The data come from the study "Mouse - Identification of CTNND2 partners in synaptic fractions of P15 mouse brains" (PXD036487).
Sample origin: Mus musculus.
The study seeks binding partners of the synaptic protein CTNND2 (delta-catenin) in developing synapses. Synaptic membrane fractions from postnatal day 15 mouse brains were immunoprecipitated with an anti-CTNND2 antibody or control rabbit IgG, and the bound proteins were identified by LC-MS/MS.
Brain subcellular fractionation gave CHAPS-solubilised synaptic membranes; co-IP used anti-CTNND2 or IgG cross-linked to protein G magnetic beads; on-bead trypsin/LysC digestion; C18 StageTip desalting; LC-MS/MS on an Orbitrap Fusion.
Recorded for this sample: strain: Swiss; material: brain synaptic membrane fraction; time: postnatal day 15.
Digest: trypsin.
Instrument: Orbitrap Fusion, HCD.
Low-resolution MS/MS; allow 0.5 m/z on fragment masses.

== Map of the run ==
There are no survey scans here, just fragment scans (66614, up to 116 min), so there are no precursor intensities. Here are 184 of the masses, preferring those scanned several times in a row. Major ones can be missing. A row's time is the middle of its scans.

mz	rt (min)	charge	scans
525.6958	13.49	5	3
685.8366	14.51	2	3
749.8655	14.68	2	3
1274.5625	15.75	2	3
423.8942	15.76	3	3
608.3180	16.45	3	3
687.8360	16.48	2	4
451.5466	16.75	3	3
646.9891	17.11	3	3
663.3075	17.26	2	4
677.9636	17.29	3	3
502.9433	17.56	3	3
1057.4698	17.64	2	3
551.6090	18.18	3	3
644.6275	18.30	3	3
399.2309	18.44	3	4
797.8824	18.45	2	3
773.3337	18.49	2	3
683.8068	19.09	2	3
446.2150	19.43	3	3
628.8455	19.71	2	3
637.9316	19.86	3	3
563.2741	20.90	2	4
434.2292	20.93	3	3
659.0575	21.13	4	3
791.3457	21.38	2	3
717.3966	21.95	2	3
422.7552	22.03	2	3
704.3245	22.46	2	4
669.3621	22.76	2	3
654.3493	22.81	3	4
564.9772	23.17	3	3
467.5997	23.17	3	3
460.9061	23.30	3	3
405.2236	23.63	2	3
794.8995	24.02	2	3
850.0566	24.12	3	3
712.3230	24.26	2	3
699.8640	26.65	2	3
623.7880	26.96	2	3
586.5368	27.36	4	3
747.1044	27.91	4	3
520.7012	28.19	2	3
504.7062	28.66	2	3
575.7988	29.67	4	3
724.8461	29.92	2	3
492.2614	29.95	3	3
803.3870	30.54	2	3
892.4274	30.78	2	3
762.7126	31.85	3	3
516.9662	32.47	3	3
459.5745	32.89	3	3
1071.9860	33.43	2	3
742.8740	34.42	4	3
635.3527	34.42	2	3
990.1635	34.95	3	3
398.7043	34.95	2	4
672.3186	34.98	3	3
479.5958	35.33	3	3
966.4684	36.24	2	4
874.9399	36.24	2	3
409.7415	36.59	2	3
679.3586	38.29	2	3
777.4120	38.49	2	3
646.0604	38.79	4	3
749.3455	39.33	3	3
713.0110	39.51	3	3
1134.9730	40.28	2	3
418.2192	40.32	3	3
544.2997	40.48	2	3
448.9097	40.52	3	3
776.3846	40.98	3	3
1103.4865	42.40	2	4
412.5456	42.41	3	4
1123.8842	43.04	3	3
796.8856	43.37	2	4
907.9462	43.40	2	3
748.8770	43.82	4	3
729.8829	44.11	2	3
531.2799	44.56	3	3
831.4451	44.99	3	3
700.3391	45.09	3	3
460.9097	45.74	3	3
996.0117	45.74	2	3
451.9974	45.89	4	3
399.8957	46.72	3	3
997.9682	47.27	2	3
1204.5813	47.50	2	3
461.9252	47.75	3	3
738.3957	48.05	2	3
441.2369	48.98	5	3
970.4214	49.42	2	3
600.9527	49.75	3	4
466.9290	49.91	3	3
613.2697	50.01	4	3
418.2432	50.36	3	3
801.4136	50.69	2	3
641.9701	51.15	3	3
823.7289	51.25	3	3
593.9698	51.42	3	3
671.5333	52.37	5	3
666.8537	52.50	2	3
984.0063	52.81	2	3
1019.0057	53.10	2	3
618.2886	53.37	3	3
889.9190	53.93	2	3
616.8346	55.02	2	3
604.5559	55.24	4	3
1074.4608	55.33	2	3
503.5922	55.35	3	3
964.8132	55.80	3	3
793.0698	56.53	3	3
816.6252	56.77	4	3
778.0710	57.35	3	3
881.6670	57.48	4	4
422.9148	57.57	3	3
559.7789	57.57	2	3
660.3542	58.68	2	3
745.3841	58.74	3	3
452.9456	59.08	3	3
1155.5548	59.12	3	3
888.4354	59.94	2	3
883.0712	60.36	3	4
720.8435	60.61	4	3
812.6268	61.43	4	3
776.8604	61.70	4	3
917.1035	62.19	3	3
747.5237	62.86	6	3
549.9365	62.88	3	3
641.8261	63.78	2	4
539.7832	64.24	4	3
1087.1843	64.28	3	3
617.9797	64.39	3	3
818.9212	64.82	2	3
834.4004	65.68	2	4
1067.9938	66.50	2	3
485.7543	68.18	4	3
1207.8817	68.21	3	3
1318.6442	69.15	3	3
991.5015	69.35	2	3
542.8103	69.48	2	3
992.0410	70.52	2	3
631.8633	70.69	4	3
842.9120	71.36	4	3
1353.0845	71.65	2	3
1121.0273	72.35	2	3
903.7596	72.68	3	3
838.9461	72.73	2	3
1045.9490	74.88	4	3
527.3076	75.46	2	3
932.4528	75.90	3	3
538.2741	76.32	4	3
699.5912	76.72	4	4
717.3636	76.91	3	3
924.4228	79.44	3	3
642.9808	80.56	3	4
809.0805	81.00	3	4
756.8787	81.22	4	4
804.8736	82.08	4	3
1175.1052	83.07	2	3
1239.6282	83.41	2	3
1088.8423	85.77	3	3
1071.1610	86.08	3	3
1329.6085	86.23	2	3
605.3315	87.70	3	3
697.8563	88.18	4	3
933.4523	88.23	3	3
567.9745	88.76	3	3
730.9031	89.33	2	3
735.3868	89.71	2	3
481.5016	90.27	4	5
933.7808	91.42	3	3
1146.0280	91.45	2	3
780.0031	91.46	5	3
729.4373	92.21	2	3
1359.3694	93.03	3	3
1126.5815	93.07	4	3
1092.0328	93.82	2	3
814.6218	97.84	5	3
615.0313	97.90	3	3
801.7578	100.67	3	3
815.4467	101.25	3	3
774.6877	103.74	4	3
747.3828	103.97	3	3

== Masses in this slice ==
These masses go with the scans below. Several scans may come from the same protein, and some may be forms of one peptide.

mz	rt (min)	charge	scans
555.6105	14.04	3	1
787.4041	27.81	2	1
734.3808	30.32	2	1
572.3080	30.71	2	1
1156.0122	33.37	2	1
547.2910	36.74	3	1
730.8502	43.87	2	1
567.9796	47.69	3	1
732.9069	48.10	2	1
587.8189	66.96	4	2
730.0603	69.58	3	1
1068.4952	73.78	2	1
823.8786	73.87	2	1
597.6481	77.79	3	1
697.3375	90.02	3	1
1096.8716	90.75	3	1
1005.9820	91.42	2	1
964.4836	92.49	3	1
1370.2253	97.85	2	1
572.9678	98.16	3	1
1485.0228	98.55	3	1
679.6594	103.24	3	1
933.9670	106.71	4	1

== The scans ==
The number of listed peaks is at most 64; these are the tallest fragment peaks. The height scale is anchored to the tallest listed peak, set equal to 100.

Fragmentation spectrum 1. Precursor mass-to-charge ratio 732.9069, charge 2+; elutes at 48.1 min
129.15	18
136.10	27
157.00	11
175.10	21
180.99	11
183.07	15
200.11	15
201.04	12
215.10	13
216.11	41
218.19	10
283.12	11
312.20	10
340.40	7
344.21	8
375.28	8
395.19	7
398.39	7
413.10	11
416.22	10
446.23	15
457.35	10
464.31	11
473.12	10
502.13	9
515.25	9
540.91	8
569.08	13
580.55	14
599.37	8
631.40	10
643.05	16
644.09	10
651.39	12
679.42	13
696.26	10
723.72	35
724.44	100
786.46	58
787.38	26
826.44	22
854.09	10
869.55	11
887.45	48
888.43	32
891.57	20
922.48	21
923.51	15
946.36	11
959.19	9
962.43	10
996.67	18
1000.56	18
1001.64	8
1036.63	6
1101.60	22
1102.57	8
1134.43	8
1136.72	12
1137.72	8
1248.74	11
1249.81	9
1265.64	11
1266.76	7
Sequence: QAETLYKEILTR
Conf.: 0.99
Peak assignments: 136.10 [immonium Y], 157.00 [y1-H2O], 175.10 [y1], 183.07 [b2-NH3], 200.11 [b2], 312.20 [b3-NH3], 413.10 [b4-NH3], 502.13 [y4], 515.25 [a5], 569.08 [y9++], 631.40 [y5], 723.72 [p-H2O++], 922.48 [y7], 923.51 [y7 isotope], 946.36 [b8-NH3], 1136.72 [y9], 1137.72 [y9 isotope], 1248.74 [y10-NH3], 1249.81 [y10-NH3 isotope], 1265.64 [y10], 1266.76 [y10 isotope]

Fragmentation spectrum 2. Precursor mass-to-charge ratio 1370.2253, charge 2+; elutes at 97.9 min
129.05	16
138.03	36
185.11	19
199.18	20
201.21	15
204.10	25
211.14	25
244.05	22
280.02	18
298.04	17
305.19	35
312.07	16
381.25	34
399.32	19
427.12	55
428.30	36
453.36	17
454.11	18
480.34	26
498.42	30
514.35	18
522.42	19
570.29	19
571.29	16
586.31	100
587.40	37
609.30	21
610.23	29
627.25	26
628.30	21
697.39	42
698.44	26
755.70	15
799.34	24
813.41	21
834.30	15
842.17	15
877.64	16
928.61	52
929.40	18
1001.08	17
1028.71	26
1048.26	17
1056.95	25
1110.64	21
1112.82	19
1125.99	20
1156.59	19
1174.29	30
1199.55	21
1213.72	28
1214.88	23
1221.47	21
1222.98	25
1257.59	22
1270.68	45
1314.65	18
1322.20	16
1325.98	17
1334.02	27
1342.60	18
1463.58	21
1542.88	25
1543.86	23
Sequence: LSPTVEPSSTVVSLEWVDVQPAIGTK
Conf.: 0.90
Peak assignments: 201.21 [b2], 305.19 [y3], 381.25 [b4-H2O], 399.32 [b4], 480.34 [b5-H2O], 498.42 [b5], 586.31 [y6], 587.40 [y6 isotope], 609.30 [b6-H2O], 627.25 [b6], 697.39 [y7-NH3], 813.41 [y8], 928.61 [y9], 1048.26 [y20-H2O++], 1112.82 [y21-H2O++], 1213.72 [y11], 1214.88 [y11 isotope], 1342.60 [y12], 1542.88 [y14], 1543.86 [y14 isotope]

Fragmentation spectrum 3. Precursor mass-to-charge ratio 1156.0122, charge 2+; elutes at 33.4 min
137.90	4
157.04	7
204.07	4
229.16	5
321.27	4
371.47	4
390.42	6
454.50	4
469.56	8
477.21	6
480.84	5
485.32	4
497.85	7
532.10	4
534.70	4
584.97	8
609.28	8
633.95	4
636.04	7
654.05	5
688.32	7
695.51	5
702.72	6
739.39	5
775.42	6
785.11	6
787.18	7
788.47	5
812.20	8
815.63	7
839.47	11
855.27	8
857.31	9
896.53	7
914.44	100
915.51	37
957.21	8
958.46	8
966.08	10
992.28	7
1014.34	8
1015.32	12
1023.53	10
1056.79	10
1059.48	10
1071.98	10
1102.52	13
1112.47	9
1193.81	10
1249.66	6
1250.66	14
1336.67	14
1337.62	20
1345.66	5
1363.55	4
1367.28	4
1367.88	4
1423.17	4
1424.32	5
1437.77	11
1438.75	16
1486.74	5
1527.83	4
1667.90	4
Sequence: NNGSNNSSVTSFSTPPQDSSQR
Conf.: 0.99
Peak assignments: 157.04 [y1-H2O], 229.16 [b2], 477.21 [y4], 688.32 [b7], 775.42 [b8], 857.31 [b9-NH3], 896.53 [y8-H2O], 914.44 [y8], 915.51 [y8 isotope], 1015.32 [y9], 1102.52 [y10], 1249.66 [y11], 1336.67 [y12], 1437.77 [y13]

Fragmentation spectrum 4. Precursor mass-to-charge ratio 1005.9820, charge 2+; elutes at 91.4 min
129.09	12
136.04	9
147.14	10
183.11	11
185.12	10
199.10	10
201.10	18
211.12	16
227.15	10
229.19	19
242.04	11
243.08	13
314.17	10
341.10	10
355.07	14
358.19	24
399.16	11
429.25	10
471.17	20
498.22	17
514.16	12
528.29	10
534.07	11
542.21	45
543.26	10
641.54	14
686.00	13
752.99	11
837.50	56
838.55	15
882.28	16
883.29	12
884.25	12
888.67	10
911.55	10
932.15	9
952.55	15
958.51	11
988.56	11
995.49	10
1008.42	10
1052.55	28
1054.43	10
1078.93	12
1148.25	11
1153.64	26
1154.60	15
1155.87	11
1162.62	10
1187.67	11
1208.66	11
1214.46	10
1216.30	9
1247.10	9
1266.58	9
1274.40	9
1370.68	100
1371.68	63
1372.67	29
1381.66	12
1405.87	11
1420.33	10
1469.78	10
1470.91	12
Sequence: LLQFQDLTGIESMEQCR
Conf.: 0.90
Peak assignments: 199.10 [a2], 227.15 [b2], 355.07 [b3], 498.22 [y8++], 882.28 [y7], 995.49 [y8], 1052.55 [y9], 1153.64 [y10], 1154.60 [y10 isotope], 1266.58 [y11], 1381.66 [y12]

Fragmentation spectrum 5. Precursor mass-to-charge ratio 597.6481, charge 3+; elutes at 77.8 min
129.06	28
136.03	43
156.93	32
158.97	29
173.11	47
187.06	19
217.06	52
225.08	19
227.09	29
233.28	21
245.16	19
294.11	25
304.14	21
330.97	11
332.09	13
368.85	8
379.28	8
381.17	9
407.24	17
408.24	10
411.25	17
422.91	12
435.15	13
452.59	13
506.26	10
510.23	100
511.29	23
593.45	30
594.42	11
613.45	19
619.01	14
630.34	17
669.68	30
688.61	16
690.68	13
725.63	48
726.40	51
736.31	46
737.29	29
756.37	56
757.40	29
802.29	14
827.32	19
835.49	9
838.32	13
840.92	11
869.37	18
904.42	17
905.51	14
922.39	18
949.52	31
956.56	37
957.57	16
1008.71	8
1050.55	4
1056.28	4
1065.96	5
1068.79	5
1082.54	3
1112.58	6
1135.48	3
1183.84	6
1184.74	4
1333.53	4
Sequence: SHGEVPEVSIYSVIFK
Conf.: 0.99
Peak assignments: 129.06 [y1-H2O], 136.03 [immonium Y], 225.08 [b2], 294.11 [y2], 304.14 [b6++], 368.85 [b7++], 407.24 [y3], 411.25 [b4], 435.15 [y7++], 506.26 [y4], 510.23 [b5], 511.29 [b5 isotope], 593.45 [y5], 594.42 [y5 isotope], 736.31 [b7], 756.37 [y6], 757.40 [y6 isotope], 835.49 [b8], 869.37 [y7], 904.42 [b9-H2O], 922.39 [b9], 956.56 [y8], 957.57 [y8 isotope]

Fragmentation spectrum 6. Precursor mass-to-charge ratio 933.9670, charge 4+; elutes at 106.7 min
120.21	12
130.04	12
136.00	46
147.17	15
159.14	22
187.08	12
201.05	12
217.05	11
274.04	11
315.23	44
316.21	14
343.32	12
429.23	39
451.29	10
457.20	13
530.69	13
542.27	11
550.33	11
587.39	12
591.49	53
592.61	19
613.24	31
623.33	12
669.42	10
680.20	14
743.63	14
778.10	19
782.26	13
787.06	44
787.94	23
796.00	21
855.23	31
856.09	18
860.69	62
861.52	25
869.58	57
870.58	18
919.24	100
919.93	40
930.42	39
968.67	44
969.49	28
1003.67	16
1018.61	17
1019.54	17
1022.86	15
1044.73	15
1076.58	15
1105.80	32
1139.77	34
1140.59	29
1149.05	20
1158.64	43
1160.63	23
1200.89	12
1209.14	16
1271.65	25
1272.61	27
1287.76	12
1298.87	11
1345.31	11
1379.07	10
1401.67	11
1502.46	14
Sequence: VTLHVPEHFIADGSSFVVSEGSYLDISDWLNPAK with an M+3 precursor
Conf.: 0.99
Peak assignments: 120.21 [immonium F], 130.04 [y1-NH3], 136.00 [immonium Y], 147.17 [y1], 159.14 [immonium W], 201.05 [b2], 315.23 [y3], 429.23 [y4], 451.29 [b4], 457.20 [b8++], 530.69 [b9++], 542.27 [y5], 550.33 [b5], 587.39 [b10++], 613.24 [b17+++], 623.33 [b11++], 796.00 [b15++], 869.58 [b16++], 919.24 [b17++], 930.42 [y8], 968.67 [b18++], 1076.58 [b20++], 1139.77 [y31+++ or b22-H2O++], 1158.64 [y10], 1271.65 [y11]

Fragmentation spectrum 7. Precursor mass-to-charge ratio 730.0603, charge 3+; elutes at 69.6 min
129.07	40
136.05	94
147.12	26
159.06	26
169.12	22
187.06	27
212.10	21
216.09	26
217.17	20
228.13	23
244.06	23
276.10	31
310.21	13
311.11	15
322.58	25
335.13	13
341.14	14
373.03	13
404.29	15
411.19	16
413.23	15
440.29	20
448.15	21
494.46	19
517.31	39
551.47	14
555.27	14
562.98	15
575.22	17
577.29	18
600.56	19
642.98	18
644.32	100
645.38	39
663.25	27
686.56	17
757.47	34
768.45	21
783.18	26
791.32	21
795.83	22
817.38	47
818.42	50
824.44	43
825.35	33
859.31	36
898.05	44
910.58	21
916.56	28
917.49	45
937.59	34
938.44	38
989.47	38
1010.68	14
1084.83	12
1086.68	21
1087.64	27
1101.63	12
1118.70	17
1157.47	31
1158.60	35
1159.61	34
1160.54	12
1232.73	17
Sequence: FQKIPNVENETMIPVLTSK
Conf.: 0.99
Peak assignments: 129.07 [y1-H2O], 147.12 [y1], 216.09 [y2-H2O], 276.10 [b2], 335.13 [y3], 404.29 [b3], 448.15 [y4], 517.31 [b4], 600.56 [b10++], 644.32 [y6], 645.38 [y6 isotope], 757.47 [y7], 938.44 [b8-H2O], 989.47 [y9], 1118.70 [y10], 1232.73 [y11]

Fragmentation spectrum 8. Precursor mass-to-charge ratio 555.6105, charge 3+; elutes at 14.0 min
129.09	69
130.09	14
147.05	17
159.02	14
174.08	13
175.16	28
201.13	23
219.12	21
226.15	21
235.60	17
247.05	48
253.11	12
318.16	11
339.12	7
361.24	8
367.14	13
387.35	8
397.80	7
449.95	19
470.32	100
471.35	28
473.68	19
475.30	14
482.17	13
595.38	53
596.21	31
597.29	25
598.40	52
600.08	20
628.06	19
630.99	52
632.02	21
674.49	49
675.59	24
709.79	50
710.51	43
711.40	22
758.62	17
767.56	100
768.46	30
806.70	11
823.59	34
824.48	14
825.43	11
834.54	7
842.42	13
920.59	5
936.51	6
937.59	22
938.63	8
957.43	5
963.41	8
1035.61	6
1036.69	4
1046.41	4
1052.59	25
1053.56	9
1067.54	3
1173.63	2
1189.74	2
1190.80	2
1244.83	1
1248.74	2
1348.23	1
Sequence: MDASAHDNPKQPVVR
Conf.: 0.99
Peak assignments: 175.16 [y1], 219.12 [a2], 235.60 [y4++], 247.05 [b2], 318.16 [b3], 449.95 [y12+++], 470.32 [y4], 471.35 [y4 isotope], 473.68 [y13+++], 595.38 [y10++], 598.40 [y5], 630.99 [y11++], 674.49 [y12++], 709.79 [y13++], 758.62 [y14-H2O++], 767.56 [y14++], 823.59 [y7], 824.48 [y7 isotope], 842.42 [b8], 920.59 [y8-NH3], 937.59 [y8], 938.63 [y8 isotope], 1035.61 [y9-NH3], 1036.69 [y9-NH3 isotope], 1052.59 [y9], 1053.56 [y9 isotope], 1067.54 [b10], 1189.74 [y10]

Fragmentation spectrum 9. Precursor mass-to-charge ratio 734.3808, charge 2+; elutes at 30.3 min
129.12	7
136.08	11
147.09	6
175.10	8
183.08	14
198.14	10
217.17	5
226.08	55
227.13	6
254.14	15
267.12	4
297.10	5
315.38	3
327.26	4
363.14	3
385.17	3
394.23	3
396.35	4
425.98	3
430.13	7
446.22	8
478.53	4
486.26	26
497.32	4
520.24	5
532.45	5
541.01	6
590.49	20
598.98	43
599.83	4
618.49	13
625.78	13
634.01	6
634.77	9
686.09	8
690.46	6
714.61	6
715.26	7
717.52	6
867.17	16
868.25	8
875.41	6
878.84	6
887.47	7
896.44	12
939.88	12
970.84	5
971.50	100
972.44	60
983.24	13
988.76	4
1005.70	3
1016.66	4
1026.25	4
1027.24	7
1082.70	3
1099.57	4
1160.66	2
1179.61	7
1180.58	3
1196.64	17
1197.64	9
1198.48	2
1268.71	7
Sequence: VTAPQPAANGDLASR
Conf.: 0.98
Peak assignments: 175.10 [y1], 183.08 [b2-H2O], 254.14 [b3-H2O], 446.22 [y4], 486.26 [y10++], 497.32 [b5], 598.98 [y12++], 618.49 [y6], 625.78 [y13-H2O++ or y13-NH3++], 634.77 [y13++], 715.26 [y7-NH3], 971.50 [y10], 972.44 [y10 isotope], 1099.57 [y11], 1179.61 [y12-NH3], 1180.58 [y12-NH3 isotope], 1196.64 [y12], 1197.64 [y12 isotope]

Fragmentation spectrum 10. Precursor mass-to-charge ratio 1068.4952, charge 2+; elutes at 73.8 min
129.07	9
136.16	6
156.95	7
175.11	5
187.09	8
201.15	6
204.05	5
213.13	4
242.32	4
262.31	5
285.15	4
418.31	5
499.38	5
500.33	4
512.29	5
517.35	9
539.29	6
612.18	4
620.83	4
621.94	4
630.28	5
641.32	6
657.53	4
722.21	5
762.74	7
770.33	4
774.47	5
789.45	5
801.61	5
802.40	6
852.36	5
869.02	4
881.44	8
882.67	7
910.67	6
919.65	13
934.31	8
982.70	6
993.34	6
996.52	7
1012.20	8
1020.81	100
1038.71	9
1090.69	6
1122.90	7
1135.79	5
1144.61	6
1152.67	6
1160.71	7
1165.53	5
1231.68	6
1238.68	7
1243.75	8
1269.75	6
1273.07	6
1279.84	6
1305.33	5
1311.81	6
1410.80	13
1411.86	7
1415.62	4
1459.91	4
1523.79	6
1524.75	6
Sequence: unknown

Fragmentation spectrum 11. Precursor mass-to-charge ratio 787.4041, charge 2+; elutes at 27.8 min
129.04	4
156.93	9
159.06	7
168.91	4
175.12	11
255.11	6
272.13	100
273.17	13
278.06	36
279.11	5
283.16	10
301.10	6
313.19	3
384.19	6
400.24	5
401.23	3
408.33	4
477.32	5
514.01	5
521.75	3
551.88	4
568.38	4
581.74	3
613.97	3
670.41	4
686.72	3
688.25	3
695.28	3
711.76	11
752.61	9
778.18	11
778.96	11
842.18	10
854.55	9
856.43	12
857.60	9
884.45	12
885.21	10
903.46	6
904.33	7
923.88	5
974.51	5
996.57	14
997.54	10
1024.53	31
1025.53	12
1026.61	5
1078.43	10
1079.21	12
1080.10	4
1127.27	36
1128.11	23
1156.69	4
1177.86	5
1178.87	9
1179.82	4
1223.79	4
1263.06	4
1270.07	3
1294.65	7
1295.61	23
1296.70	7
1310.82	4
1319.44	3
Sequence: ASLDYTVIKFSACR
Conf.: 0.90
Peak assignments: 159.06 [b2], 175.12 [y1], 255.11 [b3-NH3], 272.13 [b3], 278.06 [y2], 778.18 [p-H2O++], 974.51 [b9-NH3], 1024.53 [y9], 1025.53 [y9 isotope], 1296.70 [b12]

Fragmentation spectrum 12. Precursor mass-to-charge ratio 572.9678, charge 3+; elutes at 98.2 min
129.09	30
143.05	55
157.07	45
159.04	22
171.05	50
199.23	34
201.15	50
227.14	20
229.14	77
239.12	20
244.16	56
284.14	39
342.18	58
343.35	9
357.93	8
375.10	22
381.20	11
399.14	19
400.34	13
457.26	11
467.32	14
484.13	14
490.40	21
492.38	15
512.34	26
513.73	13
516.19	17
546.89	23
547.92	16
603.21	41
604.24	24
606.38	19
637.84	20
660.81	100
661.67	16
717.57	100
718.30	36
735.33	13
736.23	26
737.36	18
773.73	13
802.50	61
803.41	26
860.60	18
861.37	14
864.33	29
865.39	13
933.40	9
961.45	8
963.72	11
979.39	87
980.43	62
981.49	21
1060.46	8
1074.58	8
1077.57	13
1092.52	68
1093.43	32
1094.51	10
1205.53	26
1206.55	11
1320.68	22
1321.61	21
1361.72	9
Sequence: LGILDLLDEECKMPK
Conf.: 0.99
Peak assignments: 129.09 [y1-H2O], 143.05 [a2], 171.05 [b2], 199.23 [b4++], 227.14 [y2-NH3], 244.16 [y2], 284.14 [b3], 375.10 [y3], 490.40 [y8++], 512.34 [b5], 546.89 [y9++], 603.21 [y10++], 606.38 [y5], 660.81 [y11++], 717.57 [y12++], 718.30 [y6-NH3], 735.33 [y6], 773.73 [y13++], 802.50 [y14++], 864.33 [y7], 865.39 [y7 isotope], 961.45 [y8-H2O], 979.39 [y8], 980.43 [y8 isotope], 1074.58 [y9-H2O], 1092.52 [y9], 1093.43 [y9 isotope], 1205.53 [y10], 1206.55 [y10 isotope], 1320.68 [y11], 1321.61 [y11 isotope]

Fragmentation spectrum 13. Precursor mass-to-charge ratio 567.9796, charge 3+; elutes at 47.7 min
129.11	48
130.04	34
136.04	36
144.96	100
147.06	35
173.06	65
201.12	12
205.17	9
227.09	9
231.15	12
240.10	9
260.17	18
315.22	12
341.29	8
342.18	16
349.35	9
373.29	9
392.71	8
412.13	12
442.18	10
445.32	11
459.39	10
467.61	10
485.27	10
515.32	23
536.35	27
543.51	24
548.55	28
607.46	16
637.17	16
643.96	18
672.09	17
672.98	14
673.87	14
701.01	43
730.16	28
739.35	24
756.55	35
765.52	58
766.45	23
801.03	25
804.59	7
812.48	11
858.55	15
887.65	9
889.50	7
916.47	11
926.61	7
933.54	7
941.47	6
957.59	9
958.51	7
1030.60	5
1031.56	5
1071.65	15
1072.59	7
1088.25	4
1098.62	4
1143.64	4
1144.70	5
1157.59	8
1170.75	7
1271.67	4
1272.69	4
Sequence: TAEETVNVKEVEIIK
Conf.: 0.99
Peak assignments: 129.11 [y1-H2O], 144.96 [a2], 147.06 [y1], 173.06 [b2], 260.17 [y2], 373.29 [y3], 467.61 [y12+++], 485.27 [y4-NH3], 536.35 [y9++], 701.01 [y12++], 756.55 [y13-H2O++], 765.52 [y13++], 801.03 [y14++], 858.55 [y7], 957.59 [y8], 958.51 [y8 isotope], 1071.65 [y9], 1072.59 [y9 isotope], 1170.75 [y10], 1271.67 [y11]

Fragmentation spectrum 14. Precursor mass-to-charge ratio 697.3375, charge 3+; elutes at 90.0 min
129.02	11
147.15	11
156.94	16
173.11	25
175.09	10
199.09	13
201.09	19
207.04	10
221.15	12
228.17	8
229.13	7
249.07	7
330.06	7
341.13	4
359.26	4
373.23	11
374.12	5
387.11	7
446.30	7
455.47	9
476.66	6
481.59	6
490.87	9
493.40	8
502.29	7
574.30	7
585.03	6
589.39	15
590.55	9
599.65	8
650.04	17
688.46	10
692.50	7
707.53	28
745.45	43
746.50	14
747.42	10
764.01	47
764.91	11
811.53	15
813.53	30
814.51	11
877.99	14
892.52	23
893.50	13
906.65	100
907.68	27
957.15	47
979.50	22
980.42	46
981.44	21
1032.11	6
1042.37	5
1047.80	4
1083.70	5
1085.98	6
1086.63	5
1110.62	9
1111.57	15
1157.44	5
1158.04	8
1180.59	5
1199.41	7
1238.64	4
Sequence: TSRNDFMGAMSFGVSELLK
Conf.: 0.99
Peak assignments: 129.02 [y1-H2O], 147.15 [y1], 173.11 [b3++], 373.23 [y3 or y7++], 455.47 [b8++], 502.29 [y4], 574.30 [b5], 589.39 [y5], 599.65 [b11++], 688.46 [y6], 745.45 [y7], 746.50 [y7 isotope], 892.52 [y8], 893.50 [y8 isotope], 979.50 [y9], 980.42 [b9], 981.44 [b9 isotope], 1110.62 [y10], 1111.57 [b10], 1180.59 [b11-H2O], 1238.64 [y12]

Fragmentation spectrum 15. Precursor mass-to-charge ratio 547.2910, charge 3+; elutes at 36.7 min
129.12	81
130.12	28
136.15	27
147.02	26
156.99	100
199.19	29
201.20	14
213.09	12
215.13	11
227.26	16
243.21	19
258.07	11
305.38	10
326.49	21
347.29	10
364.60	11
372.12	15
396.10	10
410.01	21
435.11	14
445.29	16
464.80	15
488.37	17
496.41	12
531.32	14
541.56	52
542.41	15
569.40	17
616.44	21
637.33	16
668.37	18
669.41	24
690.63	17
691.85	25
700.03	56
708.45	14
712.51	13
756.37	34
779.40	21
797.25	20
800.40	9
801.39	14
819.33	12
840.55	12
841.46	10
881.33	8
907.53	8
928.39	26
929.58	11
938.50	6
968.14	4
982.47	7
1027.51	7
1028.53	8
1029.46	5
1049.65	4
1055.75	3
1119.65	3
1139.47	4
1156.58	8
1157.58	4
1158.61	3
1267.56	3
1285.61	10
Sequence: KILEEVMEKETYK
Conf.: 0.99
Peak assignments: 129.12 [y1-H2O], 136.15 [immonium Y], 147.02 [y1], 464.80 [y7++], 541.56 [p-H2O+++], 668.37 [y5], 700.03 [y11++], 712.51 [b6], 756.37 [y12++], 797.25 [y6], 928.39 [y7], 929.58 [y7 isotope], 1027.51 [y8], 1139.47 [y9-NH3], 1156.58 [y9], 1157.58 [y9 isotope], 1267.56 [y10-H2O], 1285.61 [y10]

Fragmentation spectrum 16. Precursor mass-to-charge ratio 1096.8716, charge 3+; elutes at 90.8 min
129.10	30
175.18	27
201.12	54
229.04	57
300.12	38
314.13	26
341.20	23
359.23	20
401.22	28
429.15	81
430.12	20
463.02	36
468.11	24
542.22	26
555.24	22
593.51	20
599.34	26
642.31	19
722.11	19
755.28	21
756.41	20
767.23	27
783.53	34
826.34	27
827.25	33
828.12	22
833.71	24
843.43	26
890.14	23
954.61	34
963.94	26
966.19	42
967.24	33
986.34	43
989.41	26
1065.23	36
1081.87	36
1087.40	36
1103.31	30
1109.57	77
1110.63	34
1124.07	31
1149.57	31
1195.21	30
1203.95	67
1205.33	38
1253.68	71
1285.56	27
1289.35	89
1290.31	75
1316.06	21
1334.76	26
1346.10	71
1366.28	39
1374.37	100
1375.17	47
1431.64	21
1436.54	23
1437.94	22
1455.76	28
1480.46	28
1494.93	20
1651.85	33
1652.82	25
Sequence: DLAEIGIAVGNNDVKQPEGTGMIDEEFTVAR
Conf.: 0.99
Peak assignments: 175.18 [y1], 201.12 [a2], 229.04 [b2], 300.12 [b3], 401.22 [a4], 429.15 [b4], 430.12 [b4 isotope], 542.22 [b5], 593.51 [y5], 599.34 [b6], 722.11 [y6], 755.28 [b15++], 783.53 [b8], 826.34 [y15++], 890.14 [y16++], 954.61 [y17++], 966.19 [y8], 1149.57 [b12-H2O], 1195.21 [y22-H2O++], 1203.95 [y22++], 1253.68 [y23++], 1289.35 [y24++], 1346.10 [y25++], 1374.37 [y26++], 1651.85 [y15], 1652.82 [y15 isotope]

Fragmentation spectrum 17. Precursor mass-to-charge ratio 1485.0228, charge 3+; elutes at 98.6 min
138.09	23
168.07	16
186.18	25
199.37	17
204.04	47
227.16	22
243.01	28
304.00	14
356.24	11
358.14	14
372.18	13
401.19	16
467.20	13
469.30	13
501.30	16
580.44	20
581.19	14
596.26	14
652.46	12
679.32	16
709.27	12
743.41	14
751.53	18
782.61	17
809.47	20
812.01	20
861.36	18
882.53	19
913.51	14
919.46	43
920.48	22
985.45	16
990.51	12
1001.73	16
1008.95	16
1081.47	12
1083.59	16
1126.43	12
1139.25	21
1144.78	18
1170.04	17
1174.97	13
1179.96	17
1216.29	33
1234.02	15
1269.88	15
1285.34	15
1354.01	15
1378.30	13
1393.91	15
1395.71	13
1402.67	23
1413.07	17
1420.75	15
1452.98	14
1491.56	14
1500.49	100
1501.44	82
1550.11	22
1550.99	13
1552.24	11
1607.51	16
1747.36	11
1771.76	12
Sequence: LLNQEEGEYYNVPVADADNCSLLQKFEACNYPLELYER
Conf.: 0.90
Peak assignments: 199.37 [a2], 227.16 [b2], 304.00 [y2], 467.20 [y3], 469.30 [b4], 580.44 [y4], 709.27 [y5], 812.01 [y20+++], 913.51 [b8], 919.46 [y7], 920.48 [y7 isotope], 1452.98 [y25++]

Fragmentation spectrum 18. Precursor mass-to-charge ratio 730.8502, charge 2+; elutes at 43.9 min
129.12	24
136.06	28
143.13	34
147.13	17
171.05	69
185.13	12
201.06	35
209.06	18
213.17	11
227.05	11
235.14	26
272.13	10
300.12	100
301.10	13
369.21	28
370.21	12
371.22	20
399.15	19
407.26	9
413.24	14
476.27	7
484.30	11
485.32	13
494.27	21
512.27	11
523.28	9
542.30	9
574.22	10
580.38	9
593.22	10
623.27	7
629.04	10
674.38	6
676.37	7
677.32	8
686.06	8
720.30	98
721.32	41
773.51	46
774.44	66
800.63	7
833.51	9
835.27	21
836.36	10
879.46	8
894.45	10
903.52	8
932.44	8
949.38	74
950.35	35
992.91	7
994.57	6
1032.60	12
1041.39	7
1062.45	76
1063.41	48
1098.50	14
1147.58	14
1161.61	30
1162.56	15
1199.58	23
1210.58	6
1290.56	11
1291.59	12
Sequence: VAEVLNDPESMEK
Conf.: 0.99
Peak assignments: 129.12 [y1-H2O], 143.13 [a2], 147.13 [y1], 171.05 [b2], 272.13 [a3], 300.12 [b3], 371.22 [a4], 399.15 [b4], 407.26 [y3], 476.27 [y4-H2O], 484.30 [a5], 494.27 [b5-H2O or y4], 512.27 [b5], 623.27 [y5], 720.30 [y6], 721.32 [y6 isotope], 835.27 [y7], 836.36 [y7 isotope], 932.44 [y8-NH3], 949.38 [y8], 950.35 [y8 isotope], 1062.45 [y9], 1063.41 [y9 isotope], 1161.61 [y10], 1162.56 [y10 isotope], 1290.56 [y11]

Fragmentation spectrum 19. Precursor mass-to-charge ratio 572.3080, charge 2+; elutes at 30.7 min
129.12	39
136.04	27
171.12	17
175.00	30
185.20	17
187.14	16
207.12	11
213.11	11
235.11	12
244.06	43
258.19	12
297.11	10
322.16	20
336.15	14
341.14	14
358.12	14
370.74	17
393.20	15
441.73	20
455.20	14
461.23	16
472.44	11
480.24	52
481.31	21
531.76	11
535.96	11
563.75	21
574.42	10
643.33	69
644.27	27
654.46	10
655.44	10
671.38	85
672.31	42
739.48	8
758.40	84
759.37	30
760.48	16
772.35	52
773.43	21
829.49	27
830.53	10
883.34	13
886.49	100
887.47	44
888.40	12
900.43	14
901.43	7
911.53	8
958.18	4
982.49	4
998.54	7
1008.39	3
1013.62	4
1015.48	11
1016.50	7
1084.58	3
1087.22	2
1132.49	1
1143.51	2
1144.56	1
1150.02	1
Sequence: SGLGASPLQSAR
Conf.: 0.98
Peak assignments: 175.00 [y1], 258.19 [b3], 297.11 [b4-H2O], 336.15 [y6++], 358.12 [a5], 370.74 [y7-H2O++], 455.20 [b6-H2O], 461.23 [y4], 574.42 [y5], 671.38 [y6], 672.31 [y6 isotope], 758.40 [y7], 759.37 [y7 isotope], 829.49 [y8], 830.53 [y8 isotope], 886.49 [y9], 887.47 [y9 isotope], 982.49 [y10-NH3]

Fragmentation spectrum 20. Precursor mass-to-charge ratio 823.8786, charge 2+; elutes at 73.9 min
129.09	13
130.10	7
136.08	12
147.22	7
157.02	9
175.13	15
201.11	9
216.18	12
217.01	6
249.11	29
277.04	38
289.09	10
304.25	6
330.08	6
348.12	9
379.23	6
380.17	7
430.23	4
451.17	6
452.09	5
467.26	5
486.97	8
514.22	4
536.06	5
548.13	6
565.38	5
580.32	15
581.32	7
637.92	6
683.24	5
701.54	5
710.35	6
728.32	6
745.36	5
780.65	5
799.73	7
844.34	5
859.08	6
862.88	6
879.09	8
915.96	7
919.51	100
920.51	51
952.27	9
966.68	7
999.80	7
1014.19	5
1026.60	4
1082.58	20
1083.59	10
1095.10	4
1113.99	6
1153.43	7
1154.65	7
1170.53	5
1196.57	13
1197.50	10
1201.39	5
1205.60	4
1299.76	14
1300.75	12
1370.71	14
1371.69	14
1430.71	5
Against scan 17, the neutral mass is about 2806.30 Da lighter. Shared peaks include that scan's y2, y3, y4 and y7.
Sequence: FEACNYPLELYER
Conf.: 0.99
Peak assignments: 136.08 [immonium Y], 157.02 [y1-H2O], 175.13 [y1], 249.11 [a2], 277.04 [b2], 304.25 [y2], 330.08 [b3-H2O], 348.12 [b3], 451.17 [b4], 467.26 [y3], 548.13 [b5-NH3], 580.32 [y4], 581.32 [y4 isotope], 710.35 [b6-H2O], 728.32 [b6], 919.51 [y7], 920.51 [y7 isotope], 1082.58 [y8], 1083.59 [y8 isotope], 1196.57 [y9], 1197.50 [y9 isotope], 1299.76 [y10], 1300.75 [y10 isotope], 1370.71 [y11], 1371.69 [y11 isotope]

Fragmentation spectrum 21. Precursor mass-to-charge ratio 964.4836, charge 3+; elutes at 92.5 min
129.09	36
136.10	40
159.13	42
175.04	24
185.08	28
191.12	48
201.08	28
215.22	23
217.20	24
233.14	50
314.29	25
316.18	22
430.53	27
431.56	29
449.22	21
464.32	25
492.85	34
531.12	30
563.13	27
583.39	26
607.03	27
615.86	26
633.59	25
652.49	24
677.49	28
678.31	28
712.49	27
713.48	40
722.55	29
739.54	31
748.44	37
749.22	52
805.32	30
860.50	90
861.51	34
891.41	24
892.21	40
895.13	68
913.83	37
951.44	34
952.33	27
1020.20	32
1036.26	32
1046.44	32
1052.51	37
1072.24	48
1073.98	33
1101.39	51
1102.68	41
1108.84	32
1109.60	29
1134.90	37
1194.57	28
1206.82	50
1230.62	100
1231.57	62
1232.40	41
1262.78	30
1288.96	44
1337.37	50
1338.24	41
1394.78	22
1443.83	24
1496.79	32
Sequence: AFPYGNVAFPHLTSSAPSWPSLVDTTK with an M+1 precursor
Conf.: 0.85
Peak assignments: 129.09 [y1-H2O], 136.10 [immonium Y], 159.13 [immonium W], 175.04 [y3++], 191.12 [a2], 201.08 [b2-H2O], 316.18 [b3], 464.32 [y4], 563.13 [y5], 615.86 [y11++], 749.22 [b7], 860.50 [y8], 861.51 [y8 isotope], 891.41 [y25+++], 913.83 [y17++], 1036.26 [y19++], 1046.44 [y9], 1206.82 [y23++], 1230.62 [y11], 1231.57 [y11 isotope], 1262.78 [b24-H2O++]

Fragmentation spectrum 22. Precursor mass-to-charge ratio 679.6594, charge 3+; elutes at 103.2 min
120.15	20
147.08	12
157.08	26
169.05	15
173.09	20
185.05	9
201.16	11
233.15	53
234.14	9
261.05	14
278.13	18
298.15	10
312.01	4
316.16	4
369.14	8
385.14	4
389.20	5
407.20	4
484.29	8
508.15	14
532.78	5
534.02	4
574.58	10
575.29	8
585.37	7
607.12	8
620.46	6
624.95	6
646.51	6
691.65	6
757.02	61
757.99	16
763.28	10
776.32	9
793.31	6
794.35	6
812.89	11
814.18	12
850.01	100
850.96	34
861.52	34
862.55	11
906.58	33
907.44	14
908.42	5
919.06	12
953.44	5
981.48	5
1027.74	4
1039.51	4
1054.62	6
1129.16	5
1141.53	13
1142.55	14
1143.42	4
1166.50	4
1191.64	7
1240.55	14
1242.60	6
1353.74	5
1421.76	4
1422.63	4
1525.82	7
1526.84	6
Sequence: VTDPVGDIVSFMHSFEEK
Conf.: 0.99
Peak assignments: 120.15 [immonium F], 147.08 [y1], 173.09 [a2], 201.16 [b2], 298.15 [b3-H2O], 316.16 [b3], 763.28 [y13++], 776.32 [y6], 812.89 [y14++], 861.52 [y15++], 907.44 [y7], 908.42 [y7 isotope], 919.06 [y16++], 1054.62 [y8], 1141.53 [y9], 1240.55 [y10], 1353.74 [y11], 1525.82 [y13], 1526.84 [y13 isotope]

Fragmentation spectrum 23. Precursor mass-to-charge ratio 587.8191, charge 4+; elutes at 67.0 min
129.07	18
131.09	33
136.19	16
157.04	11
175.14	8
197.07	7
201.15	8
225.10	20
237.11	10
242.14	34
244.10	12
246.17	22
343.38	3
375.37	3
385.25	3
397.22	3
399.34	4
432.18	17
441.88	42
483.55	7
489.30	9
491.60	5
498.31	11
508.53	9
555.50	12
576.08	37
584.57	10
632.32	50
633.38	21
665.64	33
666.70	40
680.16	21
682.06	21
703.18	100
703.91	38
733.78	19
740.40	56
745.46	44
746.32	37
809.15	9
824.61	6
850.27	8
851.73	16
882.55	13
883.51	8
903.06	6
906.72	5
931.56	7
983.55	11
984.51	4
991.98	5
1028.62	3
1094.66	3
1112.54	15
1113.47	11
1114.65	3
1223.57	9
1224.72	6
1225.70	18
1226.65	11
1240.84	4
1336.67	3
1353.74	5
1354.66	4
Sequence: LQLEIRAPTSDEIHITVGEAR
Conf.: 0.99
Peak assignments: 157.04 [y1-H2O], 175.14 [y1], 225.10 [b2-NH3], 242.14 [b2], 246.17 [y2], 432.18 [y4], 441.88 [y8++], 498.31 [y9++], 555.50 [b10++], 632.32 [y6], 633.38 [y6 isotope], 665.64 [y18+++], 703.18 [y19+++], 733.78 [b13++], 745.46 [y7], 824.61 [b7], 882.55 [y8], 883.51 [y8 isotope], 1336.67 [b12-NH3], 1353.74 [b12], 1354.66 [b12 isotope]

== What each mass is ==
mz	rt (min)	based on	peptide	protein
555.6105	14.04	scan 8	MDASAHDNPKQPVVR	Wdr47
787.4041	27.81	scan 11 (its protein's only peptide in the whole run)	ASLDYTVIKFSACR	Yipf4 (rests on one peptide)
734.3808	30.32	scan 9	VTAPQPAANGDLASR	Atp2c1
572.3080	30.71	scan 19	SGLGASPLQSAR	Ampd2
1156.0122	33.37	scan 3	NNGSNNSSVTSFSTPPQDSSQR	Wdr47
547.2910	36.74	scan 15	KILEEVMEKETYK	Lnpk
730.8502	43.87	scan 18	VAEVLNDPESMEK	Klc1
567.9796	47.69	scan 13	TAEETVNVKEVEIIK	Wdr47
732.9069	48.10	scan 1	QAETLYKEILTR	Klc1
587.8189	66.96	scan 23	LQLEIRAPTSDEIHITVGEAR	Prkcg
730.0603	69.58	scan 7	FQKIPNVENETMIPVLTSK	Atp2c1
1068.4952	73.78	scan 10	unassigned	-
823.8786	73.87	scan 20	FEACNYPLELYER	Prkcg
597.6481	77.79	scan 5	SHGEVPEVSIYSVIFK	Astn2
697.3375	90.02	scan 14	TSRNDFMGAMSFGVSELLK	Prkcg
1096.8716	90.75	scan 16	DLAEIGIAVGNNDVKQPEGTGMIDEEFTVAR	Kif5b
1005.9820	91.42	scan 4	LLQFQDLTGIESMEQCR	Faf2
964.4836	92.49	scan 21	AFPYGNVAFPHLTSSAPSWPSLVDTTK with an M+1 precursor	Fip1l1
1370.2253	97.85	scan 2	LSPTVEPSSTVVSLEWVDVQPAIGTK	Astn2
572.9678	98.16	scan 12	LGILDLLDEECKMPK	Myo5a
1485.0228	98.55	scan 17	LLNQEEGEYYNVPVADADNCSLLQKFEACNYPLELYER	Prkcg
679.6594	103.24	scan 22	VTDPVGDIVSFMHSFEEK	Faf2
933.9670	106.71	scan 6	VTLHVPEHFIADGSSFVVSEGSYLDISDWLNPAK with an M+3 precursor	Astn2

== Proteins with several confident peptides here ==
- Scans 1 and 18: 2 peptides of Kinesin light chain 1 (Klc1, O88447). These scans cover residues 398-409 and 505-517 of its 541 residues.
- Scans 2, 5 and 6: 3 peptides of Astrotactin-2 (Astn2, Q80Z10). These scans cover residues 476-509, 1085-1110 and 1155-1170 of its 1352 residues.
- Scans 3, 8 and 13: 3 peptides of WD repeat-containing protein 47 (Wdr47, Q8CGF6). These scans cover residues 2-16, 510-531 and 640-654 of its 920 residues.
- Scans 4 and 22: 2 peptides of FAS-associated factor 2 (Faf2, Q3TDN2). These scans cover residues 17-33 and 129-146 of its 445 residues.
- Scans 7 and 9: 2 peptides of Calcium-transporting ATPase type 2C member 1 (Atp2c1, Q80XR2). These scans cover residues 6-24 and 198-212 of its 918 residues.
- Scans 14, 17, 20 and 23: 4 peptides of Protein kinase C gamma type (Prkcg, P63318). These scans cover residues 161-181, 250-268 and 277-314 of its 697 residues.